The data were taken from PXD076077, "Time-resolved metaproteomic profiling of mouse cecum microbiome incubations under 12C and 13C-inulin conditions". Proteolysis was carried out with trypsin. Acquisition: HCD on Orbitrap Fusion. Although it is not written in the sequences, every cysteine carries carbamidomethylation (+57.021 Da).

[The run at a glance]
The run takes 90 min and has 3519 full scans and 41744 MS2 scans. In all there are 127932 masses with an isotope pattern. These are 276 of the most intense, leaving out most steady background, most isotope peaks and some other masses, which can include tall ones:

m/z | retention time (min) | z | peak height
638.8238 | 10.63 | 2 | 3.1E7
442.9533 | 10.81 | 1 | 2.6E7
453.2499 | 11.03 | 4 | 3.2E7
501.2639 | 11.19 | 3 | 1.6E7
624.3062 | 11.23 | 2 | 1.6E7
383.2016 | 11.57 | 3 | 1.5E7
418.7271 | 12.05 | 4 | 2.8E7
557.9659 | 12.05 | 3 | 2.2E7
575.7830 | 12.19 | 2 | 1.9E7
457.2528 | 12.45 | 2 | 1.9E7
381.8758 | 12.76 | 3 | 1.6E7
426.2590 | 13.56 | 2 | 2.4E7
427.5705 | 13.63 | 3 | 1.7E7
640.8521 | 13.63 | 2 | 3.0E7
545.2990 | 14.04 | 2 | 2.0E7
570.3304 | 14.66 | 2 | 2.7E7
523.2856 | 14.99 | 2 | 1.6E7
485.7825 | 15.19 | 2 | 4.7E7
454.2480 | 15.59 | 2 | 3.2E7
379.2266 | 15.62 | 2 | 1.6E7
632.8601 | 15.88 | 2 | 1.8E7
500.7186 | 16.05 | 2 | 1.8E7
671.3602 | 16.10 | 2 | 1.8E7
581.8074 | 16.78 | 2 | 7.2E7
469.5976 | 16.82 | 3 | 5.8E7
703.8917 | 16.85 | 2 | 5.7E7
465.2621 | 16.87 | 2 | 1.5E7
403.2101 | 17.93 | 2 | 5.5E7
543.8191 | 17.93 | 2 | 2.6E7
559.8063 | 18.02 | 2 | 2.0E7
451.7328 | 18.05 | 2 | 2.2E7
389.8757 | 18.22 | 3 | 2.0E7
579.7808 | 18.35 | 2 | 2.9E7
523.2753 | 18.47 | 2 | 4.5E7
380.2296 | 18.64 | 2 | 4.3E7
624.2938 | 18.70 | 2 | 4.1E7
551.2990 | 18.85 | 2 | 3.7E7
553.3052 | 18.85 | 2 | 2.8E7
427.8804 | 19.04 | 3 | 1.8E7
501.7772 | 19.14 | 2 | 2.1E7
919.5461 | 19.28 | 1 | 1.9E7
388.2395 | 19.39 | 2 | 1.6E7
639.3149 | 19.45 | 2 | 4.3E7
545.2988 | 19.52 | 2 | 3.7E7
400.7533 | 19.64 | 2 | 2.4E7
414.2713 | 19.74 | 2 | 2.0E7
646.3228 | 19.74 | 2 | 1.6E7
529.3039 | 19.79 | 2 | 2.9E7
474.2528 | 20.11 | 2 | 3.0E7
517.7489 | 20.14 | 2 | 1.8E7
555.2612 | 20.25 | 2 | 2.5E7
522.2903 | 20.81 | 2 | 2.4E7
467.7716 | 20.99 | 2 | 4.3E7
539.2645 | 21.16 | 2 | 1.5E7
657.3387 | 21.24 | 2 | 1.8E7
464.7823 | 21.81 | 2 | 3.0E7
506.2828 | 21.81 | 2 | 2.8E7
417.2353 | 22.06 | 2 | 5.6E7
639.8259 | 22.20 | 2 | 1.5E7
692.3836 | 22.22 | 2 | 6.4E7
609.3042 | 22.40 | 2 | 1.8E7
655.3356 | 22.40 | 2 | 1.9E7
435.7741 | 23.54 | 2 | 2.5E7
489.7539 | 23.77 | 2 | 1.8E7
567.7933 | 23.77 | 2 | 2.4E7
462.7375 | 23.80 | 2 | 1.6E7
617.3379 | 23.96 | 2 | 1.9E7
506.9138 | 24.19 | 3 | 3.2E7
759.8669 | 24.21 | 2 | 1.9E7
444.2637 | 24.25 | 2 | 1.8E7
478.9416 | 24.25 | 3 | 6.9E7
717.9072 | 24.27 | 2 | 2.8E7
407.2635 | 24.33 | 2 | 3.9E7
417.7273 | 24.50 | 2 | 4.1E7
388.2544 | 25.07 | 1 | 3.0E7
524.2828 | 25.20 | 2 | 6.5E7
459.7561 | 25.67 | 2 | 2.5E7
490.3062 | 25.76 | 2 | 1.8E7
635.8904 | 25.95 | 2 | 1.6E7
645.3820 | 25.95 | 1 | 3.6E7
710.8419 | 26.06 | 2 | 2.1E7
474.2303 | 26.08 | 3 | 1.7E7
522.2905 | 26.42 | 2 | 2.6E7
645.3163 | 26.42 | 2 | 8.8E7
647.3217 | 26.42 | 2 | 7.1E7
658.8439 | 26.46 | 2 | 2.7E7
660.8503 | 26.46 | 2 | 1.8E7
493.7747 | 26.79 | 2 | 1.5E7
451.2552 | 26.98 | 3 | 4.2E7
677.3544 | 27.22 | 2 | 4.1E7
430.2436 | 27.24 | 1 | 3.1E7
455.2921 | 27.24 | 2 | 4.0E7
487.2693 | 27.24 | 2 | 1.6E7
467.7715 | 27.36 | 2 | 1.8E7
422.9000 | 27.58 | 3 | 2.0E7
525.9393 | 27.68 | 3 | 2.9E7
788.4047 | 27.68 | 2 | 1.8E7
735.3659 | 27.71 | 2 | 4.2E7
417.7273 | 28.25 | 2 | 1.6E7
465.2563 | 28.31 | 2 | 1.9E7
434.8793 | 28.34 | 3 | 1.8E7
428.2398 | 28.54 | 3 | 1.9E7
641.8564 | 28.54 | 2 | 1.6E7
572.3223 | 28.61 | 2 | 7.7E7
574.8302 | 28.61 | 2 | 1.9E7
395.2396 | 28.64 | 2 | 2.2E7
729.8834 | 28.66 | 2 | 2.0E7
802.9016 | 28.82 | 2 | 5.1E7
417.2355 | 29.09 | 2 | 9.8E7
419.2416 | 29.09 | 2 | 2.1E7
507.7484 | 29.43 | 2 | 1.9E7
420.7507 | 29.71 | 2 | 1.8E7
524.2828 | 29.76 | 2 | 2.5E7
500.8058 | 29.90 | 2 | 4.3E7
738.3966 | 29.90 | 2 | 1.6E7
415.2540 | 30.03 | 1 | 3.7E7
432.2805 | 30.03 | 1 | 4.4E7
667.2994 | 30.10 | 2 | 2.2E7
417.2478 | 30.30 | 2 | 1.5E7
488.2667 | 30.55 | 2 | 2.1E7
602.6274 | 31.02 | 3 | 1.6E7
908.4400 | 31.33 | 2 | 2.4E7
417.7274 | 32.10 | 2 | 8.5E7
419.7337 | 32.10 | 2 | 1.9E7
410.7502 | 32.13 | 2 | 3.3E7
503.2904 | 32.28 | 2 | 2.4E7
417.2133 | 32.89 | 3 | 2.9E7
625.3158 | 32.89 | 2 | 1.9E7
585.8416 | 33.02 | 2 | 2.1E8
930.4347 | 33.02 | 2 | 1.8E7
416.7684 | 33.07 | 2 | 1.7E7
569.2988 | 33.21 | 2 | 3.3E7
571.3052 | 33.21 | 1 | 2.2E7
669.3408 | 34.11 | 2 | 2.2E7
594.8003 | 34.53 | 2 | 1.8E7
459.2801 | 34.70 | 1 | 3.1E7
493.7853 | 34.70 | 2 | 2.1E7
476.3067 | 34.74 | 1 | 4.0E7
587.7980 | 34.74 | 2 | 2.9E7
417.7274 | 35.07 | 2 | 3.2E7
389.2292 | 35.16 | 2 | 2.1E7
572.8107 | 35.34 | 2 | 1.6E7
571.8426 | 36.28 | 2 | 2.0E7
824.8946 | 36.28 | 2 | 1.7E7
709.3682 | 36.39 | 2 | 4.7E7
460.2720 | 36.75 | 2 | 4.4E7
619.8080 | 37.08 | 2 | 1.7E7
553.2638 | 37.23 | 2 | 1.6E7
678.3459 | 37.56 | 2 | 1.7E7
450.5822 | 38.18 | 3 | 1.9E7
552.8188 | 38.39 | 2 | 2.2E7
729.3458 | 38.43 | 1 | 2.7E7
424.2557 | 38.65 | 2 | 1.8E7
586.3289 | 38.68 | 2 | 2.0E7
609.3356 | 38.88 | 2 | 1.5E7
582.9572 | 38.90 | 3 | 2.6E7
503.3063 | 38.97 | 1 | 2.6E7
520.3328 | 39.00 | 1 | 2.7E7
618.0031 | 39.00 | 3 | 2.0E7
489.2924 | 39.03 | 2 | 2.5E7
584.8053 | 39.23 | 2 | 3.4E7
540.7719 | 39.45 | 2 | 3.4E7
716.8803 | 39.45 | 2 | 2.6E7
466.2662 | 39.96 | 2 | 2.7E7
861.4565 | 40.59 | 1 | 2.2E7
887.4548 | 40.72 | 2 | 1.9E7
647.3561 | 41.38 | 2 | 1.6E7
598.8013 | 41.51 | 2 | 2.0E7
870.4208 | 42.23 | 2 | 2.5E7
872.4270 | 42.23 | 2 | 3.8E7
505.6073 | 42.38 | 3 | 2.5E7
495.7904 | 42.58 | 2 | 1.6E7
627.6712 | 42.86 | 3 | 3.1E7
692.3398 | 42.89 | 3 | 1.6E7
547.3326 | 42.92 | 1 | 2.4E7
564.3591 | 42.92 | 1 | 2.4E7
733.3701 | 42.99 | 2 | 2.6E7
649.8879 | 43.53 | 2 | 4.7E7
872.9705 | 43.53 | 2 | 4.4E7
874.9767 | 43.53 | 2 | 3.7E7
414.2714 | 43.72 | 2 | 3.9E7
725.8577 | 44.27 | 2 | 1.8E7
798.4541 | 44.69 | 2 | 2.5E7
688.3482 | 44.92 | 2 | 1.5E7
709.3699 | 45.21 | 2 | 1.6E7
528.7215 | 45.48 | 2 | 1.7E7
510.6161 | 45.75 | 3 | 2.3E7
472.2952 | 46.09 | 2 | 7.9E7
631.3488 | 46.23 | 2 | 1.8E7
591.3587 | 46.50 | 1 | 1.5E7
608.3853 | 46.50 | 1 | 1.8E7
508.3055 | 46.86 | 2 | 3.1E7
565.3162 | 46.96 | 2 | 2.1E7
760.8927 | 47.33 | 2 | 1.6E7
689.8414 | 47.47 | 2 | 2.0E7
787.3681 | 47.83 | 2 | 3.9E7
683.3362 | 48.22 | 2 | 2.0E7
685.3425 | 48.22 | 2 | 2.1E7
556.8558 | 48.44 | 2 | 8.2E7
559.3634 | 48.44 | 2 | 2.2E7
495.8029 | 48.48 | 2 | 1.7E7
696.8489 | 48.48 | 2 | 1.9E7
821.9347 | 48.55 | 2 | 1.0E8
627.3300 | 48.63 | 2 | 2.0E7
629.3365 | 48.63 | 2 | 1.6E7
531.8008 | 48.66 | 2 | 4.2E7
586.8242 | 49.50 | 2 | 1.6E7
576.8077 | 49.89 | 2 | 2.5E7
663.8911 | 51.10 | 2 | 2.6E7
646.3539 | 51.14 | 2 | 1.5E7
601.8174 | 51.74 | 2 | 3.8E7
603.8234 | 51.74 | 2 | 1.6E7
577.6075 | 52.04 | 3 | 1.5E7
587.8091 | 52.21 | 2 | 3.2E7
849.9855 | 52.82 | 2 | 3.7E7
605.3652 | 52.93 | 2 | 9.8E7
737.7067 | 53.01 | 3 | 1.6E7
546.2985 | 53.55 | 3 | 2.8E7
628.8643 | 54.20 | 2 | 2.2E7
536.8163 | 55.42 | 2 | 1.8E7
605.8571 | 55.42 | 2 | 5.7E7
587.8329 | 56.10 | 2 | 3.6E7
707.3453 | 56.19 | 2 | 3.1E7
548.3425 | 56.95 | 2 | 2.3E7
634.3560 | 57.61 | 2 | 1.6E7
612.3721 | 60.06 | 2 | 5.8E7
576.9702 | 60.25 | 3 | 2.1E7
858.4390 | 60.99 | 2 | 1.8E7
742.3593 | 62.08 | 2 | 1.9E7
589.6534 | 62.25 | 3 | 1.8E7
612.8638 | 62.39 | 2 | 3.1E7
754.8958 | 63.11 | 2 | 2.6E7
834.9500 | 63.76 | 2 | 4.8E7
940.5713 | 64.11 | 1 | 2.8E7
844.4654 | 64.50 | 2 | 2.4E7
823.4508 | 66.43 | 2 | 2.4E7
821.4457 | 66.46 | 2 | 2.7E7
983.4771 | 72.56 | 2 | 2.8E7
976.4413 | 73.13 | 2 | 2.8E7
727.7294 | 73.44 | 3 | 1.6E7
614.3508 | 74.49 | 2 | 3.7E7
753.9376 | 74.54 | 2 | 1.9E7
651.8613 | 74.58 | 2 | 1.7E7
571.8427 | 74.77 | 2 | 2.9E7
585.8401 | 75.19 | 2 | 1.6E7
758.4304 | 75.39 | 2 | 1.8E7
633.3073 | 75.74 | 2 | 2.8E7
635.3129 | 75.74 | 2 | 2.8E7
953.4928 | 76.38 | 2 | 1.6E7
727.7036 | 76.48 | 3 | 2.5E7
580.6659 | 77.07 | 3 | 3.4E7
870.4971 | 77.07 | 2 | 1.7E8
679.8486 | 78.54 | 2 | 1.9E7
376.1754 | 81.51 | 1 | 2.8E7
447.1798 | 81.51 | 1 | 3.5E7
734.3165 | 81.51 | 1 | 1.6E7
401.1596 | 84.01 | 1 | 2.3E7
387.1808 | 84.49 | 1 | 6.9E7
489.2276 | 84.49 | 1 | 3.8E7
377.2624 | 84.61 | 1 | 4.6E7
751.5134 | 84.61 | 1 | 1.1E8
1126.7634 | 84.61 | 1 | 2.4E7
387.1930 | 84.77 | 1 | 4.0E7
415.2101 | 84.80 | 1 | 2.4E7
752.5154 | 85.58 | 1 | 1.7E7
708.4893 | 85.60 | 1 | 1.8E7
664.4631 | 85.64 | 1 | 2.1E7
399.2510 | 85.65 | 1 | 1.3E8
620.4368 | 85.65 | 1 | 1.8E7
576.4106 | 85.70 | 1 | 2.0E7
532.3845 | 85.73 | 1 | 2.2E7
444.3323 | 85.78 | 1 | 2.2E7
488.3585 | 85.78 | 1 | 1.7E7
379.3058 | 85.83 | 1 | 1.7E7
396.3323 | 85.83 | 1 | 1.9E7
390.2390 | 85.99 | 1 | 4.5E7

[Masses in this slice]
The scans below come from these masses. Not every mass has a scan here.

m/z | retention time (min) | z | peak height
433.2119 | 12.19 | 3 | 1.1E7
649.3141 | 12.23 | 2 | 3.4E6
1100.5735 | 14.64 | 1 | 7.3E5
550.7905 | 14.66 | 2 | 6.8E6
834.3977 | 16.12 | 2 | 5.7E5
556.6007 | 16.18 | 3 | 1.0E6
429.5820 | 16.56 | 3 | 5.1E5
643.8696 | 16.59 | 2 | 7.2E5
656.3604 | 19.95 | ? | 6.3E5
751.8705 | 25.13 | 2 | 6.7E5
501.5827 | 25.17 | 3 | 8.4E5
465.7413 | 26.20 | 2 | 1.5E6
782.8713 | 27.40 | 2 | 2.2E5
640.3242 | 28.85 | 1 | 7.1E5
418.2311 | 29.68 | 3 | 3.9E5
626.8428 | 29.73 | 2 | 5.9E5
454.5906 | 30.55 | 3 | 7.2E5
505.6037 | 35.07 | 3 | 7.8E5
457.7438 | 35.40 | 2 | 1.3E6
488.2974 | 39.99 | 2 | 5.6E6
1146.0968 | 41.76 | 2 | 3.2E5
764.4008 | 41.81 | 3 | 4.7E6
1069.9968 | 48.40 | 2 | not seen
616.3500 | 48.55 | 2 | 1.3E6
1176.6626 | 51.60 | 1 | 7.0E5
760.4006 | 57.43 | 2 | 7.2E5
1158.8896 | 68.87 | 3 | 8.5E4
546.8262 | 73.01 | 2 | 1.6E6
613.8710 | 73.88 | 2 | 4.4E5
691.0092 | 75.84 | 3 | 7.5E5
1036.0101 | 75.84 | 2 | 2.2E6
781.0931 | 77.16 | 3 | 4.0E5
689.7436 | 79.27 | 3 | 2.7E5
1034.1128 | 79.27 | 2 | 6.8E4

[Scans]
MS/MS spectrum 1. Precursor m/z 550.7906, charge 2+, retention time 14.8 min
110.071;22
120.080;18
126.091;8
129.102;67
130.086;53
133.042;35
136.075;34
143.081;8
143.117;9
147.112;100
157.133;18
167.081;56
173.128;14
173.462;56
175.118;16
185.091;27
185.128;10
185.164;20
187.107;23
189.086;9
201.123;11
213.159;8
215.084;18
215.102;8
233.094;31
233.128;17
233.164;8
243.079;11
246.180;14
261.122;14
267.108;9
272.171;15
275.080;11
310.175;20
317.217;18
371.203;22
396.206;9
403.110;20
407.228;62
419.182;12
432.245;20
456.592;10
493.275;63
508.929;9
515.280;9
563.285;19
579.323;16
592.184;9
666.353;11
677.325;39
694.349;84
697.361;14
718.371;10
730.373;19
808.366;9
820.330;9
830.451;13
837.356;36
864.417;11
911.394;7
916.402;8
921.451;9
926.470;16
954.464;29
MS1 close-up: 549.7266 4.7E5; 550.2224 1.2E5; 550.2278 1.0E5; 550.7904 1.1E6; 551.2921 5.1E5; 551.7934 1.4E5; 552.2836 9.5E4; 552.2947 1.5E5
Interpretation: DVRPPEPYK [99%]
Explained peaks:
m/z 147.11: y1
m/z 694.35: b6
m/z 129.10: y1-H2O
m/z 493.28: y8^2
m/z 407.23: y3
m/z 130.09: y1-NH3
m/z 677.33: b6-NH3
m/z 136.08: immonium Y
m/z 954.46: b8
m/z 187.11: a2
m/z 371.20: b3
m/z 310.18: y2
m/z 730.37: y6
m/z 926.47: a8
m/z 666.35: a6
m/z 396.21: b7^2
m/z 215.10: b2

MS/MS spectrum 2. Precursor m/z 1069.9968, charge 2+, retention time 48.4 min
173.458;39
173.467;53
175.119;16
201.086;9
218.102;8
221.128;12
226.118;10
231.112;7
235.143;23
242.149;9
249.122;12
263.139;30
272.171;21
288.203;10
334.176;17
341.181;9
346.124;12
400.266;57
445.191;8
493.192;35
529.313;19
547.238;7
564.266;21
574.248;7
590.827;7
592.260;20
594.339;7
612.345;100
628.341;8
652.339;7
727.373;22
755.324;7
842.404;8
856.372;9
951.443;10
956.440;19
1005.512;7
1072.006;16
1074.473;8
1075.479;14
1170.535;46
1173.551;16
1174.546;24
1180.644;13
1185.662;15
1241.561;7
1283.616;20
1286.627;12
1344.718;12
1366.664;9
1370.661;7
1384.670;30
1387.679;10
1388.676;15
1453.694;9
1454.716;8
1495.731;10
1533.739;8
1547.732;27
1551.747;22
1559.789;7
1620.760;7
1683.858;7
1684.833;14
Interpretation: FTEDVYTIVDNDDPDKPR [99%]
Explained peaks:
m/z 612.35: y5
m/z 400.27: y3
m/z 1170.54: y10
m/z 493.19: b4
m/z 263.14: internal-VY
m/z 1384.67: y12
m/z 1547.73: y13
m/z 235.14: internal-VY-CO
m/z 727.37: y6
m/z 272.17: y2
m/z 564.27: a5
m/z 1283.62: y11
m/z 592.26: b5
m/z 956.44: y8
m/z 175.12: y1
m/z 249.12: b2
m/z 221.13: a2
m/z 346.12: internal-TED
m/z 951.44: b8-H2O
m/z 856.37: b7
m/z 341.18: internal-PDK
m/z 1366.66: y12-H2O
m/z 842.40: y7
m/z 445.19: internal-TEDV
m/z 755.32: b6
m/z 574.25: b5-H2O
m/z 594.34: y5-H2O
m/z 231.11: b2-H2O

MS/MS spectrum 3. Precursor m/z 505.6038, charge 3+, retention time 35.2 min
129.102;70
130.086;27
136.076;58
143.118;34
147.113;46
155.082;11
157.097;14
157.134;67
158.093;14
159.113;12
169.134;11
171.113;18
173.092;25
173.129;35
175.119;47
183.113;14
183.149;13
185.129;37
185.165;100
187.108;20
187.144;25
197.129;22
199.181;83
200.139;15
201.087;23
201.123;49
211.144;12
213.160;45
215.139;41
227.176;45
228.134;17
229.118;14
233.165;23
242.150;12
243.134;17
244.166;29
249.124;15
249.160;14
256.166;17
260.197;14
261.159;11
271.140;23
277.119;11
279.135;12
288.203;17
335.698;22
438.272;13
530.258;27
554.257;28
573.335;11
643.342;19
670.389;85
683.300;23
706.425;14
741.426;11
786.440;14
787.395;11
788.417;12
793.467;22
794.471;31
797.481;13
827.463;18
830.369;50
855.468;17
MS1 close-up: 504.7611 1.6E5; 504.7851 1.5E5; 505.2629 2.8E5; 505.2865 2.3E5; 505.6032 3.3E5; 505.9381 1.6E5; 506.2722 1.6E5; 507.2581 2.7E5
Interpretation: no confident match

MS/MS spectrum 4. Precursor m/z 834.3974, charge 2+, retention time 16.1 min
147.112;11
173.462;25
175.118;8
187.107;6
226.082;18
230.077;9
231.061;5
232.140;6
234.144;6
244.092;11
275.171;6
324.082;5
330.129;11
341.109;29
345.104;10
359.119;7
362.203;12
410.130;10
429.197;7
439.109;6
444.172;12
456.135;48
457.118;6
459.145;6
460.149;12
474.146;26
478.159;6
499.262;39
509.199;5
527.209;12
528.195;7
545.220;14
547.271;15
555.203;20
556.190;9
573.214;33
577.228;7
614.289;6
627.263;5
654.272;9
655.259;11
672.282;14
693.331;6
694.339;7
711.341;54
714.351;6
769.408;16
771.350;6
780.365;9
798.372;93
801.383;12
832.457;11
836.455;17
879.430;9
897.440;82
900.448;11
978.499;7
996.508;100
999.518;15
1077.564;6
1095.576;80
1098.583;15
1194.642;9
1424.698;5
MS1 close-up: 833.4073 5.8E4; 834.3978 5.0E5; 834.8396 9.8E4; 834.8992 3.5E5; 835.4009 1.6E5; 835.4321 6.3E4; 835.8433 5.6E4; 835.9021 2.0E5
Interpretation: ENDDVVVVSPDHSGAK [99%]
Explained peaks:
m/z 996.51: y10
m/z 798.37: y8
m/z 897.44: y9
m/z 1095.58: y11
m/z 711.34: y7
m/z 456.14: b4-H2O
m/z 499.26: y5
m/z 573.21: b5
m/z 341.11: b3-H2O
m/z 474.15: b4
m/z 555.20: b5-H2O
m/z 226.08: b2-H2O
m/z 672.28: b6
m/z 545.22: a5
m/z 362.20: y4
m/z 444.17: internal-NDDV
m/z 147.11: y1
m/z 655.26: b6-NH3
m/z 244.09: b2
m/z 330.13: internal-DDV
m/z 345.10: internal-NDD
m/z 654.27: b6-H2O
m/z 556.19: b5-NH3
m/z 1194.64: y12
m/z 780.37: y8-H2O
m/z 879.43: y9-H2O
m/z 230.08: internal-ND
m/z 978.50: y10-H2O
m/z 359.12: b3
m/z 429.20: internal-DDVV
m/z 457.12: b4-NH3
m/z 693.33: y7-H2O
m/z 187.11: internal-VS
m/z 771.35: b7
m/z 1077.56: y11-H2O
m/z 275.17: y3
m/z 614.29: y6
m/z 231.06: internal-DD
m/z 1424.70: y14

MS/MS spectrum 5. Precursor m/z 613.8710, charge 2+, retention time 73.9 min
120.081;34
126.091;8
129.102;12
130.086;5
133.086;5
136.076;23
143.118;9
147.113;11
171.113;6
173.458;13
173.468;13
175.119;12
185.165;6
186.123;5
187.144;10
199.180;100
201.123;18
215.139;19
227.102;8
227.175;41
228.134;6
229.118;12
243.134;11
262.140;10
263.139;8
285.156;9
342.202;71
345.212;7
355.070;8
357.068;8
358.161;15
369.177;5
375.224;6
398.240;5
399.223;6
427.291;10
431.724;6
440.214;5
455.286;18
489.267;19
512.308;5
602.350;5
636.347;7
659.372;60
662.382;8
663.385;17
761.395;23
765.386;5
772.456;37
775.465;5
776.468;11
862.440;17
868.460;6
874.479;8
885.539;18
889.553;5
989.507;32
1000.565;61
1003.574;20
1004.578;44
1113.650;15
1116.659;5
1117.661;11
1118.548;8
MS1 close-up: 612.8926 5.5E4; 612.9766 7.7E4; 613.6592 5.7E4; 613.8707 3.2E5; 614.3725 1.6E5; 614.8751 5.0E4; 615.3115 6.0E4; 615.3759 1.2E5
Interpretation: ILDLLGINLDK [99%]
Explained peaks:
m/z 199.18: a2
m/z 342.20: b3
m/z 1000.57: y9
m/z 659.37: y6
m/z 227.18: b2
m/z 772.46: y7
m/z 489.27: y4
m/z 455.29: b4
m/z 201.12: internal-LD-CO
m/z 885.54: y8
m/z 1113.65: y10
m/z 229.12: internal-LD
m/z 129.10: y1-H2O
m/z 147.11: y1
m/z 427.29: a4
m/z 262.14: y2
m/z 285.16: internal-GIN
m/z 143.12: internal-LG-CO
m/z 228.13: internal-IN
m/z 399.22: internal-DLLG
m/z 171.11: internal-LG
m/z 375.22: y3
m/z 398.24: internal-LGIN
m/z 130.09: y1-NH3
m/z 602.35: y5

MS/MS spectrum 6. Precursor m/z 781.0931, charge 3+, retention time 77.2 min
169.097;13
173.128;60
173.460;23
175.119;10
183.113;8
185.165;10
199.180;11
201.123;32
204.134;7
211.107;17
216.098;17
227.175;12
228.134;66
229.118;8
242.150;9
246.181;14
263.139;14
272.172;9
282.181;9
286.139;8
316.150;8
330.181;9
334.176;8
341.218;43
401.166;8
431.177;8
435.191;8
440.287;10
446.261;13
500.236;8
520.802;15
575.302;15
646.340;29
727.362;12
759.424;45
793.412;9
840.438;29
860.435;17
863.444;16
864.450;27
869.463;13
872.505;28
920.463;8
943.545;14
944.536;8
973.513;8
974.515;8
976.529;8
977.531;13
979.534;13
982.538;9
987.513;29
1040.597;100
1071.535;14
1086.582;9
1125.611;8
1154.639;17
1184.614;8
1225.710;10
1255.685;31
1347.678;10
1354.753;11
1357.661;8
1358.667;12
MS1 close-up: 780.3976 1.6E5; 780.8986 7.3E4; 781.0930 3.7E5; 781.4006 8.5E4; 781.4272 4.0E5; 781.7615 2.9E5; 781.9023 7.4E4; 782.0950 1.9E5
Interpretation: VQIVGDDLFVTNTSYLEKGIK with an M+2 precursor [60%] or something unlisted [40%]
Explained peaks:
m/z 228.13: b2
m/z 341.22: b3
m/z 987.51: b9
m/z 840.44: b8
m/z 211.11: b2-NH3
m/z 727.36: b7
m/z 440.29: b4
m/z 1086.58: b10
m/z 401.17: internal-GDDL

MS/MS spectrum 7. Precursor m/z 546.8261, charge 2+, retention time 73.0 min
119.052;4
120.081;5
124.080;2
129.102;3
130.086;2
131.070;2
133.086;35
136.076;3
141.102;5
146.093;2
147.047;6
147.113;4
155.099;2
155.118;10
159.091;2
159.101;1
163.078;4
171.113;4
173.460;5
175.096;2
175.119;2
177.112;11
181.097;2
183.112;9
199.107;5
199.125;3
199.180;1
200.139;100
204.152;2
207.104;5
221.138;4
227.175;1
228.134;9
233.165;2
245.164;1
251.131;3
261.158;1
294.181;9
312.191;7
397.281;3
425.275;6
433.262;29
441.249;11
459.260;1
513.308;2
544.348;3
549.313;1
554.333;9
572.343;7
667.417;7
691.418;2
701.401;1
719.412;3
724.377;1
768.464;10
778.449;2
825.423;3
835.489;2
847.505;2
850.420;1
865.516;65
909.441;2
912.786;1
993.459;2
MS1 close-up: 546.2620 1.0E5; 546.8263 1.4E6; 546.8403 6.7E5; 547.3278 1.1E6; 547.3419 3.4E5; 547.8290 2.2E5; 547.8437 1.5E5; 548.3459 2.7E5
Interpretation: NIPTLLFFK [35%] or NIPTIIFFK [30%] or NIPTILFFK [30%]
Explained peaks (first sequence):
m/z 200.14: a2
m/z 865.52: y7
m/z 433.26: y7^2
m/z 441.25: y3
m/z 768.46: y6
m/z 294.18: y2
m/z 228.13: b2
m/z 554.33: y4
m/z 667.42: y5
m/z 312.19: internal-IPT
m/z 572.34: internal-PTLLF
m/z 425.28: internal-IPTL
m/z 199.11: internal-PT
m/z 120.08: immonium F
m/z 147.11: y1
m/z 171.11: internal-PT-CO
m/z 129.10: y1-H2O
m/z 719.41: internal-PTLLFF
m/z 233.17: internal-LF-CO
m/z 130.09: y1-NH3
m/z 847.51: y7-H2O
m/z 181.10: internal-PT-H2O
m/z 261.16: internal-LF
m/z 199.18: internal-LL-CO
m/z 227.18: internal-LL

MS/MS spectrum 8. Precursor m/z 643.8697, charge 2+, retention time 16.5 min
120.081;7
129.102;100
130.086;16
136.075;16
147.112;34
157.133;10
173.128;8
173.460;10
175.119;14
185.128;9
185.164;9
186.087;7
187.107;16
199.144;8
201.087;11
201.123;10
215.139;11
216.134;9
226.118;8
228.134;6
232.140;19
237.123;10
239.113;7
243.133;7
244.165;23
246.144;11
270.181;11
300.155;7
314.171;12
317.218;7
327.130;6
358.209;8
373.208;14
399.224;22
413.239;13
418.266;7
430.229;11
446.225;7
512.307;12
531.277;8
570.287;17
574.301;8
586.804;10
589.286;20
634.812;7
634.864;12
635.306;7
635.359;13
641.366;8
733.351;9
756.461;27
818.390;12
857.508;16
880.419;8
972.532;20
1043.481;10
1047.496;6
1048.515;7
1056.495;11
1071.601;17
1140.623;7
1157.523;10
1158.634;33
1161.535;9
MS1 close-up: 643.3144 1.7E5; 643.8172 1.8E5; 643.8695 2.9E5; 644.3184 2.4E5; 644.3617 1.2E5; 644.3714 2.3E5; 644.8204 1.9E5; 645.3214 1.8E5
Interpretation: KSVDTPLQTGIK [99%]
Explained peaks:
m/z 129.10: y1-H2O
m/z 147.11: y1
m/z 1158.63: y11
m/z 756.46: y7
m/z 972.53: y9
m/z 1071.60: y10
m/z 130.09: y1-NH3
m/z 857.51: y8
m/z 635.36: p-NH3^2
m/z 634.86: p-H2O^2
m/z 430.23: b4
m/z 216.13: b2
m/z 531.28: b5
m/z 317.22: y3
m/z 418.27: y4
m/z 1140.62: b11

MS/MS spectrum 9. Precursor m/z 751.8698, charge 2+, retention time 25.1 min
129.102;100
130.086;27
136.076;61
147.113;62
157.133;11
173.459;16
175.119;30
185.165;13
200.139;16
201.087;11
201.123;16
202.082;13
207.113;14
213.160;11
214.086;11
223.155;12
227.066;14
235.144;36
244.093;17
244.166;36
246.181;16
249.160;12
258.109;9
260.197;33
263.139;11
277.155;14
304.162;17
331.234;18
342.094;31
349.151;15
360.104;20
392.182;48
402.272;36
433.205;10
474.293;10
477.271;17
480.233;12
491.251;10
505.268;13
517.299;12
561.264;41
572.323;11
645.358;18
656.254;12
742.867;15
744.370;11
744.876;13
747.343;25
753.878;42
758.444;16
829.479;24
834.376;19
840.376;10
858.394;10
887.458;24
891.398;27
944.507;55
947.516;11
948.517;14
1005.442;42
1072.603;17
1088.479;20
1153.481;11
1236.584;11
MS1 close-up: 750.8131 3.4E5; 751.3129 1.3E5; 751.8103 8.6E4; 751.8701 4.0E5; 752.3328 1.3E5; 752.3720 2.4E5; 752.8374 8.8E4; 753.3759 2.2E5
Interpretation: EDDAKDAIQDAAIK [99%]
Explained peaks:
m/z 129.10: y1-H2O
m/z 147.11: y1
m/z 944.51: y9
m/z 402.27: y4
m/z 260.20: y2
m/z 342.09: b3-H2O
m/z 130.09: y1-NH3
m/z 829.48: y8
m/z 360.10: b3
m/z 645.36: y6
m/z 331.23: y3
m/z 1072.60: y10
m/z 758.44: y7
m/z 742.87: p-H2O^2
m/z 227.07: b2-H2O
m/z 517.30: y5
m/z 656.25: b6-H2O
m/z 572.32: y11^2
m/z 840.38: b8-H2O
m/z 258.11: internal-DAA
Further peaks fit a co-eluting peptide: NSFM[Oxidation]NGSWGAEER [z=2] - y1 175.12, b2 202.08, y2 304.16, b3 349.15, y3 433.21, y5 561.26, y6 747.34, y7 834.38, y8 891.40, y9 1005.44

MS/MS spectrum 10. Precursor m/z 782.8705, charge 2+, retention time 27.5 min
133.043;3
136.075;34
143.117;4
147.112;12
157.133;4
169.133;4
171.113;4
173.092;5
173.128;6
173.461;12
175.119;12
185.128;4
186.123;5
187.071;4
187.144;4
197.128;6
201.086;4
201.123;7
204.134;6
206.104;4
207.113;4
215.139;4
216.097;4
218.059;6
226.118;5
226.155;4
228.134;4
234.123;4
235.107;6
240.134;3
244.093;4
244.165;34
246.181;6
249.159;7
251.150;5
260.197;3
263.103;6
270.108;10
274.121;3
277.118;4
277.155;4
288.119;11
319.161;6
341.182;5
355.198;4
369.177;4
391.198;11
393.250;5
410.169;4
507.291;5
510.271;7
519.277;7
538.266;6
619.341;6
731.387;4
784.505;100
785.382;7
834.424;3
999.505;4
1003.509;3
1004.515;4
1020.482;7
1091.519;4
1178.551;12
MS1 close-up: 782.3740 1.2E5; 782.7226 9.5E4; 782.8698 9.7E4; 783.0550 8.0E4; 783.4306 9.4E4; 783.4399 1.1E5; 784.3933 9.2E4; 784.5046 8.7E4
Interpretation: ADTVSAGEDSITVDGK [99%]
Explained peaks:
m/z 147.11: y1
m/z 1178.55: y12
m/z 288.12: b3
m/z 270.11: b3-H2O
m/z 1020.48: y10
m/z 519.28: y5
m/z 319.16: y3
m/z 204.13: y2
m/z 186.12: y2-H2O
m/z 1091.52: y11
m/z 369.18: b4-H2O
m/z 187.07: b2
m/z 834.42: y8

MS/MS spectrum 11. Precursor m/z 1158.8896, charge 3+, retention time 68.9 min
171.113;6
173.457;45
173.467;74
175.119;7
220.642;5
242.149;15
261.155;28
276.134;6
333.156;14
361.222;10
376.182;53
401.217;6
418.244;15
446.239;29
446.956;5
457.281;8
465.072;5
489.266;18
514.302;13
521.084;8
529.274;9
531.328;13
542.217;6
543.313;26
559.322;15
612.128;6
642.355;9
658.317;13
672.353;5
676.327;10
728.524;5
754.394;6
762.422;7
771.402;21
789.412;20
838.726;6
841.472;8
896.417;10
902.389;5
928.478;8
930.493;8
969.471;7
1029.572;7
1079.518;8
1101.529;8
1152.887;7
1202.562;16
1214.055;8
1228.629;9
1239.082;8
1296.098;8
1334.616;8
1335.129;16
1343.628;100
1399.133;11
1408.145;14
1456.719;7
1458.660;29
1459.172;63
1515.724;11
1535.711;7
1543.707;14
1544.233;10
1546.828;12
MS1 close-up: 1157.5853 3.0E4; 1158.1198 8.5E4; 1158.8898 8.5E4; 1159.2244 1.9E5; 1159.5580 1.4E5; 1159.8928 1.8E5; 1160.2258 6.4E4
Interpretation: IGAFGLTEPNAGSDAGGTETTALDKGDYYLLN[Deamidated]GGK [98%]
Explained peaks:
m/z 376.18: y4
m/z 446.24: b5
m/z 261.16: y3
m/z 771.40: b8-H2O
m/z 789.41: b8
m/z 489.27: y5
m/z 1335.13: y27-H2O^2 M+1
m/z 1202.56: y24^2
m/z 418.24: a5
m/z 242.15: b3
m/z 559.32: b6
m/z 1408.15: y28^2
m/z 333.16: internal-GAFG
m/z 531.33: a6
m/z 1399.13: y28-H2O^2
m/z 1228.63: y11
m/z 642.36: b7-H2O
m/z 1334.62: y27-H2O^2
m/z 928.48: y8
m/z 1456.72: y13
m/z 1152.89: p-H2O^3
m/z 276.13: internal-GAF
m/z 171.11: b2
m/z 542.22: internal-PNAGSD

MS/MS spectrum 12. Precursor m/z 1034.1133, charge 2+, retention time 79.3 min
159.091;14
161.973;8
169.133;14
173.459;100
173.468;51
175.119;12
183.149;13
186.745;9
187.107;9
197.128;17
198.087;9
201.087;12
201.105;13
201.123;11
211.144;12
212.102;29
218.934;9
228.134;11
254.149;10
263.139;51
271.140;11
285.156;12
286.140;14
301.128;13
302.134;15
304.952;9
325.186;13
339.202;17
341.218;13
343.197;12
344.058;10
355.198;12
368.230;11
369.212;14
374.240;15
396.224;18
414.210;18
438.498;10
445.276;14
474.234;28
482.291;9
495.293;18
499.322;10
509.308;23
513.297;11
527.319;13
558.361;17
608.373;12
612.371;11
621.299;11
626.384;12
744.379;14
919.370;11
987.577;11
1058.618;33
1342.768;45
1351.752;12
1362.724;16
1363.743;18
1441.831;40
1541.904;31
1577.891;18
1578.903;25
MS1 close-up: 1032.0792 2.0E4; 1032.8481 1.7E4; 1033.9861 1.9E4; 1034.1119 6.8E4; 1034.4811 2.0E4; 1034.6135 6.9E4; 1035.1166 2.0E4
Interpretation: IGLGSVVVGNIAATSAVIAGAVK [90%]
Explained peaks:
m/z 1342.77: y15
m/z 1441.83: y16
m/z 1058.62: y12
m/z 509.31: b6-H2O
m/z 558.36: y6
m/z 374.24: y4
m/z 445.28: y5
m/z 527.32: b6
m/z 341.22: b4
m/z 285.16: internal-GNI
m/z 608.37: b7-H2O
m/z 626.38: b7
m/z 343.20: internal-GSVV
m/z 271.14: internal-VGN
m/z 228.13: internal-GLG
m/z 987.58: y11
m/z 499.32: a6

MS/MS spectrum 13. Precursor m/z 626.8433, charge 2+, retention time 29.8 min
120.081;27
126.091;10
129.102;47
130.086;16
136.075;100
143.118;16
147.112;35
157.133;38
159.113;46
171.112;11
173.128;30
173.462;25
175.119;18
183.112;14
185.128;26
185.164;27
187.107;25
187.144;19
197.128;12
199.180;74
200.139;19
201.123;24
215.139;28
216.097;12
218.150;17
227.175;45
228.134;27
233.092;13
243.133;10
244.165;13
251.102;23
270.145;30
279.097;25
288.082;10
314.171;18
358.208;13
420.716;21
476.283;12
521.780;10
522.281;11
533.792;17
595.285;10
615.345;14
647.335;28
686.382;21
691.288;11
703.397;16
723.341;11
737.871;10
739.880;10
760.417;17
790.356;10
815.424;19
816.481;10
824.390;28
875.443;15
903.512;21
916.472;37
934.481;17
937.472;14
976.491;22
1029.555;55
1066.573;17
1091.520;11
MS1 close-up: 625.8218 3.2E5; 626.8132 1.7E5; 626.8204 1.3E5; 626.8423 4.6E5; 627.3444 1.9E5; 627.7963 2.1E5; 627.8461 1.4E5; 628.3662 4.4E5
Interpretation: SVYSIADIEKK [99%]
Explained peaks:
m/z 136.08: immonium Y
m/z 129.10: y1-H2O
m/z 159.11: a2
m/z 147.11: y1
m/z 187.11: b2
m/z 903.51: y8
m/z 533.79: y9^2
m/z 1066.57: y9
m/z 703.40: y6
m/z 130.09: y1-NH3
m/z 816.48: y7
Further peaks fit a co-eluting peptide: AIEITQAAYDR [z=2] - y1 175.12, b2 185.13, b3 314.17, y5 595.29, y6 723.34, y7 824.39, y8 937.47

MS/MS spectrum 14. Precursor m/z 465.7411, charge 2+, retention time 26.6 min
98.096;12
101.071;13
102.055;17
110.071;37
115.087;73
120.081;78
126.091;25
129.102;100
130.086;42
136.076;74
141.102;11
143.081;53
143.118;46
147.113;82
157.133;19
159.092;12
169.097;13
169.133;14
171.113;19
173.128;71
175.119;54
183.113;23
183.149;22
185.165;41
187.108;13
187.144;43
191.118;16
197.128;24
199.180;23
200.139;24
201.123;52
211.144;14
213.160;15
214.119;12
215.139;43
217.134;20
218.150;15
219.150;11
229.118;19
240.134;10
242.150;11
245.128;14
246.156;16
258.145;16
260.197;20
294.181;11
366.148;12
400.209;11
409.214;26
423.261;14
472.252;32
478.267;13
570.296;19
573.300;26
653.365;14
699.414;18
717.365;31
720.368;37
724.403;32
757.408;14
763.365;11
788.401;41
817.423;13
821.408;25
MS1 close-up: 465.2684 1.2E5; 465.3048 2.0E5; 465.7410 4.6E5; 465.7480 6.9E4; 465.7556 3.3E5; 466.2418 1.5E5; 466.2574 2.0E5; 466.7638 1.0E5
Interpretation: AAAFM[Oxidation]YIK [99%]
Explained peaks:
m/z 129.10: y1-H2O
m/z 147.11: y1
m/z 120.08: immonium F
m/z 136.08: immonium Y
m/z 115.09: a2
m/z 143.08: b2
m/z 130.09: y1-NH3
m/z 788.40: y6
m/z 720.37: b7-CH4SO
m/z 724.40: y6-CH4SO
m/z 717.37: y5
m/z 260.20: y2
m/z 570.30: y4
m/z 653.37: y5-CH4SO
m/z 423.26: y3
m/z 366.15: internal-AFM[Oxidation]
m/z 214.12: b3

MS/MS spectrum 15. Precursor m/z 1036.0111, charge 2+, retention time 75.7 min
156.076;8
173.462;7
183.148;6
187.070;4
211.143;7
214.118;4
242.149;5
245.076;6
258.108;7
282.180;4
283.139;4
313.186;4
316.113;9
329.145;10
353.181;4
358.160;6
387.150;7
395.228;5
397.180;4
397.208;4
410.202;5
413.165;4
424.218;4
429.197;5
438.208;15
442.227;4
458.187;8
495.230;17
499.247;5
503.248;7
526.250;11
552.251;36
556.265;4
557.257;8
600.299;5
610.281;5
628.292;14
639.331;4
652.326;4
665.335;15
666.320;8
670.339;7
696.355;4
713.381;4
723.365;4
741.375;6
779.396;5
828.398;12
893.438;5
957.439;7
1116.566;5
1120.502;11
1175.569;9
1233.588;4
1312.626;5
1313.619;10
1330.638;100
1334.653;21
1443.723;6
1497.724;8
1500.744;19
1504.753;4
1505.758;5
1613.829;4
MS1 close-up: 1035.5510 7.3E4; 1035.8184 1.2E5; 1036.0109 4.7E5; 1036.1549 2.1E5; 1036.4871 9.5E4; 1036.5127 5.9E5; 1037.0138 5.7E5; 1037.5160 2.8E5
Interpretation: AAADELGLPLYEYLGGPNAH [99%]
Explained peaks:
m/z 1330.64: y12
m/z 552.25: y6
m/z 1500.74: y14
m/z 495.23: y5
m/z 438.21: y4
m/z 665.34: y7
m/z 628.29: b7
m/z 828.40: y8
m/z 1120.50: y10
m/z 329.15: b4
m/z 1313.62: y12-NH3
m/z 316.11: internal-ADE
m/z 458.19: b5
m/z 156.08: y1
m/z 211.14: internal-LP
m/z 957.44: y9
m/z 503.25: internal-PLYE
m/z 387.15: internal-AADE
m/z 258.11: internal-AAD
m/z 1443.72: y13
m/z 358.16: internal-DEL
m/z 183.15: internal-LP-CO
m/z 245.08: internal-DE
m/z 741.38: b8
m/z 779.40: internal-PLYEYL
m/z 600.30: a7
m/z 429.20: internal-ADEL
m/z 610.28: b7-H2O
m/z 1312.63: y12-H2O
m/z 1233.59: y11
m/z 723.37: b8-H2O
m/z 1613.83: y15
m/z 713.38: a8
m/z 214.12: b3
m/z 187.07: internal-AD
m/z 283.14: internal-PNA

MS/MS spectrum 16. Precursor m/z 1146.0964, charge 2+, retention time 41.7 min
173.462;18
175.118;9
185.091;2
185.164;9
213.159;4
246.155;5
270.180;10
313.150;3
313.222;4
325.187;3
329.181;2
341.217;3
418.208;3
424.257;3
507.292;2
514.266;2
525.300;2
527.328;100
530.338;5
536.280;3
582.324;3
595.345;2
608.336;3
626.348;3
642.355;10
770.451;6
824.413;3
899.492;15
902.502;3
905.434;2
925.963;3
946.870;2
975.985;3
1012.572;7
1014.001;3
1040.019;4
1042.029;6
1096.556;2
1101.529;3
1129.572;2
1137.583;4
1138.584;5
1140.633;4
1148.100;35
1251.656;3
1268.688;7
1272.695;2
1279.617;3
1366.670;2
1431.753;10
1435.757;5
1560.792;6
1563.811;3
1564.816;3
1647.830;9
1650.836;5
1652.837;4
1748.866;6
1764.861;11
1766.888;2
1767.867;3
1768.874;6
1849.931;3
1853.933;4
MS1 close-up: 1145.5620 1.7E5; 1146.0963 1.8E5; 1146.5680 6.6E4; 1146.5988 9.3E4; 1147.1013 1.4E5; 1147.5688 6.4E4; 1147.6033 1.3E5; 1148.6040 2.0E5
Interpretation: VIGATTTSEYQQIEKDPALAR [99%]
Explained peaks:
m/z 527.33: y5
m/z 899.49: y8
m/z 1764.86: b16
m/z 1431.75: y12
m/z 270.18: b3
m/z 642.36: y6
m/z 175.12: y1
m/z 1647.83: y14
m/z 185.16: a2
m/z 1012.57: y9
m/z 1268.69: y11
m/z 770.45: y7
m/z 1748.87: y15
m/z 1560.79: y13
m/z 246.16: y2
m/z 1140.63: y10
m/z 313.22: a4
m/z 1137.58: p-NH3^2
m/z 213.16: b2
m/z 1040.02: y19^2
m/z 341.22: b4
m/z 626.35: b7-H2O
m/z 824.41: y14^2
m/z 1849.93: y16
m/z 424.26: b5-H2O
m/z 975.99: y17^2
m/z 1279.62: b12
m/z 1251.66: y11-NH3
m/z 525.30: b6-H2O
m/z 1096.56: y20^2

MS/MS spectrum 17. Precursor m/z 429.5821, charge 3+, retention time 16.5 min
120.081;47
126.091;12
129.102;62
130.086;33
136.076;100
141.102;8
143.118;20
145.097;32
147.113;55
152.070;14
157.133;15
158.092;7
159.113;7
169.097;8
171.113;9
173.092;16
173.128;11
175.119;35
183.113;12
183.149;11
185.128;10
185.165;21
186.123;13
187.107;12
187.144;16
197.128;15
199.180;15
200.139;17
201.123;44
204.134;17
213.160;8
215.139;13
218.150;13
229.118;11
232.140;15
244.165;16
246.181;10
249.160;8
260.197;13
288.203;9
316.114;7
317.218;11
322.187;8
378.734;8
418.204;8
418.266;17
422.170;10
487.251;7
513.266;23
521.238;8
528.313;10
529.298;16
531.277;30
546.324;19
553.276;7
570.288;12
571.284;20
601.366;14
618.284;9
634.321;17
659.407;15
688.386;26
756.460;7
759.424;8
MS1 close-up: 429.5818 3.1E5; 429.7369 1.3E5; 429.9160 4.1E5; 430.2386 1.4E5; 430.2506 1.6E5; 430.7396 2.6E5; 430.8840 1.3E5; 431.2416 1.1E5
Same neutral mass as scan 8, in a different charge state and at about the same time. Shared peaks include scan 8's b5, y1, y3, y4 and y7.
Interpretation: KSVDTPLQTGIK [99%]
Explained peaks:
m/z 129.10: y1-H2O
m/z 147.11: y1
m/z 201.12: y4-NH3^2
m/z 130.09: y1-NH3
m/z 531.28: b5
m/z 513.27: b5-H2O
m/z 546.32: y5
m/z 418.27: y4
m/z 529.30: y5-NH3
m/z 659.41: y6
m/z 260.20: y2
m/z 317.22: y3
m/z 528.31: y5-H2O
m/z 378.73: y7^2
m/z 159.11: y3^2
m/z 756.46: y7

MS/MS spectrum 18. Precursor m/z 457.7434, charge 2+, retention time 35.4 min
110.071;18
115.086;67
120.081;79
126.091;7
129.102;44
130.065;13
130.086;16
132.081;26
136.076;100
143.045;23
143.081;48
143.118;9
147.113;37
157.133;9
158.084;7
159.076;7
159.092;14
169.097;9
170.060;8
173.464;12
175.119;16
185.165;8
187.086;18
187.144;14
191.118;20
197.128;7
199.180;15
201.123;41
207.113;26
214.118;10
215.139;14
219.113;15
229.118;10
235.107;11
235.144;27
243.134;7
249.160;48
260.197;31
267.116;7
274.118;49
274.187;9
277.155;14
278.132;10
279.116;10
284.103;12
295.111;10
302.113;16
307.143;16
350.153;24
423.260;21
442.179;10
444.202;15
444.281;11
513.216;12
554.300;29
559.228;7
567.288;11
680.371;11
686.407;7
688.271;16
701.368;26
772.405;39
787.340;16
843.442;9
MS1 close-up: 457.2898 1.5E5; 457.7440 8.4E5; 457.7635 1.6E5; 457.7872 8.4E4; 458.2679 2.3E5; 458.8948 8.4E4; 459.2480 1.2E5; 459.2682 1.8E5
Compared with scan 14, this peptide measures about 16.00 Da lighter. Shared peaks include that scan's b2, b3, y1, y2 and y3. Moved by the same mass: scan 14's y4 to 554.30, y5 to 701.37, y6 to 772.41.
Interpretation: AAAFMYIK [99%]
Explained peaks:
m/z 136.08: immonium Y
m/z 120.08: immonium F
m/z 115.09: a2
m/z 143.08: b2
m/z 129.10: y1-H2O
m/z 772.41: y6
m/z 147.11: y1
m/z 260.20: y2
m/z 554.30: y4
m/z 701.37: y5
m/z 350.15: internal-AFM
m/z 423.26: y3
m/z 130.09: y1-NH3
m/z 513.22: internal-AFMY
m/z 442.18: internal-FMY
m/z 214.12: b3
m/z 843.44: y7

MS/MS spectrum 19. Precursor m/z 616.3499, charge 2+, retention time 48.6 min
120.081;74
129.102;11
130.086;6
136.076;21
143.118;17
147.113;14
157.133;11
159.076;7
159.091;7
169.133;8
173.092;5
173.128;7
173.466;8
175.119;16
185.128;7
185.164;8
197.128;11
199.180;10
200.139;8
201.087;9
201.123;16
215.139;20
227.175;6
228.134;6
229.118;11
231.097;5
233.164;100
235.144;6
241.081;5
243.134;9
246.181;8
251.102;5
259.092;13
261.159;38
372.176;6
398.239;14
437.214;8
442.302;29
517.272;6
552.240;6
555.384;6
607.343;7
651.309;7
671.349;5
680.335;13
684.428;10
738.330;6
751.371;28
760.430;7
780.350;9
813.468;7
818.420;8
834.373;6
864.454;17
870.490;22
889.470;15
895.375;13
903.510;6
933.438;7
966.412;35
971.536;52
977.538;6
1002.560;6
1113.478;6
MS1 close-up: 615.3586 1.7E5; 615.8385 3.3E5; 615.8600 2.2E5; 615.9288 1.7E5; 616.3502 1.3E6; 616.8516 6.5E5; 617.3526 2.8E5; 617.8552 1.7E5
Interpretation: FLTGEELPVVK [99%]
Explained peaks:
m/z 233.16: a2
m/z 120.08: immonium F
m/z 971.54: y9
m/z 261.16: b2
m/z 442.30: y4
m/z 870.49: y8
m/z 215.14: internal-LT
m/z 147.11: y1
m/z 259.09: internal-EE
m/z 129.10: y1-H2O
m/z 197.13: internal-PV
m/z 684.43: y6
m/z 243.13: internal-EL
m/z 169.13: internal-PV-CO
m/z 246.18: y2
m/z 607.34: p-H2O^2
m/z 159.08: internal-TG
m/z 813.47: y7
m/z 555.38: y5
m/z 372.18: internal-EEL
m/z 130.09: y1-NH3
m/z 241.08: internal-EE-H2O
m/z 231.10: internal-EE-CO

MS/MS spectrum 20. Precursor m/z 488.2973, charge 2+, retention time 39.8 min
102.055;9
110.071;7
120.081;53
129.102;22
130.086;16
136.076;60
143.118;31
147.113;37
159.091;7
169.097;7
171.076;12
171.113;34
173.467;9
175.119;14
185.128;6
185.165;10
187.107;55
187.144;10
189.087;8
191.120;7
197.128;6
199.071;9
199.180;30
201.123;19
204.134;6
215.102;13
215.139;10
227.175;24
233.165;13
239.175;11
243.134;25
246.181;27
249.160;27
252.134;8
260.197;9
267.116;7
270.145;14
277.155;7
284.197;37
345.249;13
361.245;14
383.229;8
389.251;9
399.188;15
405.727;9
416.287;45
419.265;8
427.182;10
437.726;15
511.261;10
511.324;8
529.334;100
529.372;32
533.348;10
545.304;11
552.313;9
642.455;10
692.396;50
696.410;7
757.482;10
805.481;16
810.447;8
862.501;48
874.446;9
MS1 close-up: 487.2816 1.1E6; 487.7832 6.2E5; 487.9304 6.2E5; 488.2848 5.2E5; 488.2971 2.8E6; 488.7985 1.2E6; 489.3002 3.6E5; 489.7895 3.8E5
Interpretation: LGLYPATLK [99%]
Explained peaks:
m/z 529.33: y5
m/z 136.08: immonium Y
m/z 692.40: y6
m/z 862.50: y8
m/z 147.11: y1
m/z 284.20: b3
m/z 171.11: b2
m/z 143.12: a2
m/z 129.10: y1-H2O
m/z 130.09: y1-NH3
m/z 805.48: y7
m/z 270.15: internal-PAT
m/z 361.25: y3
m/z 260.20: y2
m/z 252.13: internal-PAT-H2O
m/z 383.23: internal-PATL
m/z 511.32: y5-H2O
Further peaks fit a co-eluting peptide: ESDLLAVVK [z=2] - y2 246.18, y3 345.25, y4 416.29, y5 529.37, y6 642.46, y7 757.48

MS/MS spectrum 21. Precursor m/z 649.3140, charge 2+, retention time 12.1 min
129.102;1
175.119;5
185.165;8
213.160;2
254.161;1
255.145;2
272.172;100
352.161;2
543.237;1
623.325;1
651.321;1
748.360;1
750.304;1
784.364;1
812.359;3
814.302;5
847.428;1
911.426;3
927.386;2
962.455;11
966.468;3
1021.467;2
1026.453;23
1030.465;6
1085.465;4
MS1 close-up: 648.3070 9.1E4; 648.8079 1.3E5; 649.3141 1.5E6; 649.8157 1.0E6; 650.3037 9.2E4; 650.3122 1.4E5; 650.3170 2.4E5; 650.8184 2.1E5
Interpretation: VIGEM[Oxidation]EHVDPR [99%]
Explained peaks:
m/z 272.17: y2
m/z 1026.45: b9
m/z 962.46: b9-CH4SO
m/z 185.17: a2
m/z 175.12: y1
m/z 1085.47: y9
m/z 812.36: b7
m/z 911.43: b8
m/z 1021.47: y9-CH4SO
m/z 213.16: b2
m/z 255.15: y2-NH3
m/z 352.16: internal-HVD
m/z 623.33: y5
m/z 254.16: y2-H2O
m/z 847.43: b8-CH4SO
m/z 748.36: b7-CH4SO
m/z 784.36: a7
m/z 543.24: y9^2

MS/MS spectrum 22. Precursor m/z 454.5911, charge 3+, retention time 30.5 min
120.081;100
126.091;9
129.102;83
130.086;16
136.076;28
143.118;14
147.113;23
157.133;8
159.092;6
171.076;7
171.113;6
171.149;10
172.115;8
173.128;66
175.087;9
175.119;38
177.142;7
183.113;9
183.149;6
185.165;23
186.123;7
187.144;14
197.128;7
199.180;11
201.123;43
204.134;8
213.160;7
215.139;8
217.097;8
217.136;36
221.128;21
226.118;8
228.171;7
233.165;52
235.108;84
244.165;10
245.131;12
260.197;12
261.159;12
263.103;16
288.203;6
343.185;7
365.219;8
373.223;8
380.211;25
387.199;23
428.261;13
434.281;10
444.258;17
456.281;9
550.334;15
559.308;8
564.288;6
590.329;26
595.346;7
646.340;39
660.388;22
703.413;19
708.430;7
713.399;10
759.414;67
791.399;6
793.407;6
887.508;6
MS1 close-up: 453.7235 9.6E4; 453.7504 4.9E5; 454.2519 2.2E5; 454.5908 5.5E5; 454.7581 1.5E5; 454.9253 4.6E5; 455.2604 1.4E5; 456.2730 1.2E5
Interpretation: DFIVKPFKPDR [99%]
Explained peaks:
m/z 120.08: immonium F
m/z 235.11: a2
m/z 759.41: y6
m/z 175.12: y1
m/z 380.21: y6^2
m/z 387.20: y3
m/z 444.26: y7^2
m/z 263.10: b2
m/z 550.33: y9^2
m/z 373.22: internal-KPF
m/z 887.51: y7

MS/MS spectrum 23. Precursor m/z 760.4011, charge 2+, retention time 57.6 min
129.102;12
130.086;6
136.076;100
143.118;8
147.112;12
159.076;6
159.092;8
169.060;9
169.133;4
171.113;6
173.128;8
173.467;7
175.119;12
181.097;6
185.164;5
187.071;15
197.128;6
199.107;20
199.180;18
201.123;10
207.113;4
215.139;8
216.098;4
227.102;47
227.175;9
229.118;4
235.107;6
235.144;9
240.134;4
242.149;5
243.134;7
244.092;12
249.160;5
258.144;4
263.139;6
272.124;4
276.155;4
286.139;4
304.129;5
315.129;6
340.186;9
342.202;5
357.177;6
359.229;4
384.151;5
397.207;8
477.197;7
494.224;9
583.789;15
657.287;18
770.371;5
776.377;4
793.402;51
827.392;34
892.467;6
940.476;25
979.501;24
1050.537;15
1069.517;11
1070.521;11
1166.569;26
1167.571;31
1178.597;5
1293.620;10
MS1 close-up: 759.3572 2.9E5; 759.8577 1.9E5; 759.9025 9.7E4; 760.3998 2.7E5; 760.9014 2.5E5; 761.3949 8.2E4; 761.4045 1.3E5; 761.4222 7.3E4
Interpretation: LLDQASVPCFTIR [99%]
Explained peaks:
m/z 793.40: y6
m/z 979.50: y8
m/z 199.18: a2
m/z 1050.54: y9
m/z 175.12: y1
m/z 1293.62: y11
m/z 227.18: b2
m/z 397.21: y6^2
m/z 357.18: internal-LDQ
m/z 892.47: y7
m/z 315.13: internal-DQA
m/z 1178.60: y10
m/z 342.20: b3
m/z 258.14: internal-ASV
m/z 240.13: internal-ASV-H2O
m/z 776.38: y6-NH3

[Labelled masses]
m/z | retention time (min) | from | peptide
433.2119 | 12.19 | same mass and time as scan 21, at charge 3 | VIGEM[Oxidation]EHVDPR
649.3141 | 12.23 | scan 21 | VIGEM[Oxidation]EHVDPR
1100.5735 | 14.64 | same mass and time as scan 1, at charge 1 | DVRPPEPYK
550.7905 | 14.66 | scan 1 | DVRPPEPYK
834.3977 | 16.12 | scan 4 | ENDDVVVVSPDHSGAK
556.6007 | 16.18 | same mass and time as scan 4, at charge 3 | ENDDVVVVSPDHSGAK
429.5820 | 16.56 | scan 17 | KSVDTPLQTGIK
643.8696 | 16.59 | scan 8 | KSVDTPLQTGIK
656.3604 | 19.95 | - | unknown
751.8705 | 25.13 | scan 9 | EDDAKDAIQDAAIK
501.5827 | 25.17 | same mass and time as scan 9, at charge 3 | EDDAKDAIQDAAIK
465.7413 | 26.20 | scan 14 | AAAFM[Oxidation]YIK
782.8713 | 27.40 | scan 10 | ADTVSAGEDSITVDGK
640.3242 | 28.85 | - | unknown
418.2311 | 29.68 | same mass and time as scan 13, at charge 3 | SVYSIADIEKK
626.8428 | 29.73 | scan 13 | SVYSIADIEKK
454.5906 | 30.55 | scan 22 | DFIVKPFKPDR
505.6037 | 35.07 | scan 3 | unknown
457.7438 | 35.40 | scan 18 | AAAFMYIK
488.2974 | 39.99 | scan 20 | LGLYPATLK
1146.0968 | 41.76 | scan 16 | VIGATTTSEYQQIEKDPALAR
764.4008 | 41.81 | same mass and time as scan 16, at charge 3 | VIGATTTSEYQQIEKDPALAR
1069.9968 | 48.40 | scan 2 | FTEDVYTIVDNDDPDKPR
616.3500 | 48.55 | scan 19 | FLTGEELPVVK
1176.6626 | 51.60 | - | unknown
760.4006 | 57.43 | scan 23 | LLDQASVPCFTIR
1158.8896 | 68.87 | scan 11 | IGAFGLTEPNAGSDAGGTETTALDKGDYYLLN[Deamidated]GGK
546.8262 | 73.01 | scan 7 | NIPTLLFFK (I or L uncertain)
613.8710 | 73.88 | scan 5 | ILDLLGINLDK
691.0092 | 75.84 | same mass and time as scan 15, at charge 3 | AAADELGLPLYEYLGGPNAH
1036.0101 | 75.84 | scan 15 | AAADELGLPLYEYLGGPNAH
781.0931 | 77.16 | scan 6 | VQIVGDDLFVTNTSYLEKGIK with an M+2 precursor (uncertain)
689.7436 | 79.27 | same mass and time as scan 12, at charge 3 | IGLGSVVVGNIAATSAVIAGAVK
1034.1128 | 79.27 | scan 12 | IGLGSVVVGNIAATSAVIAGAVK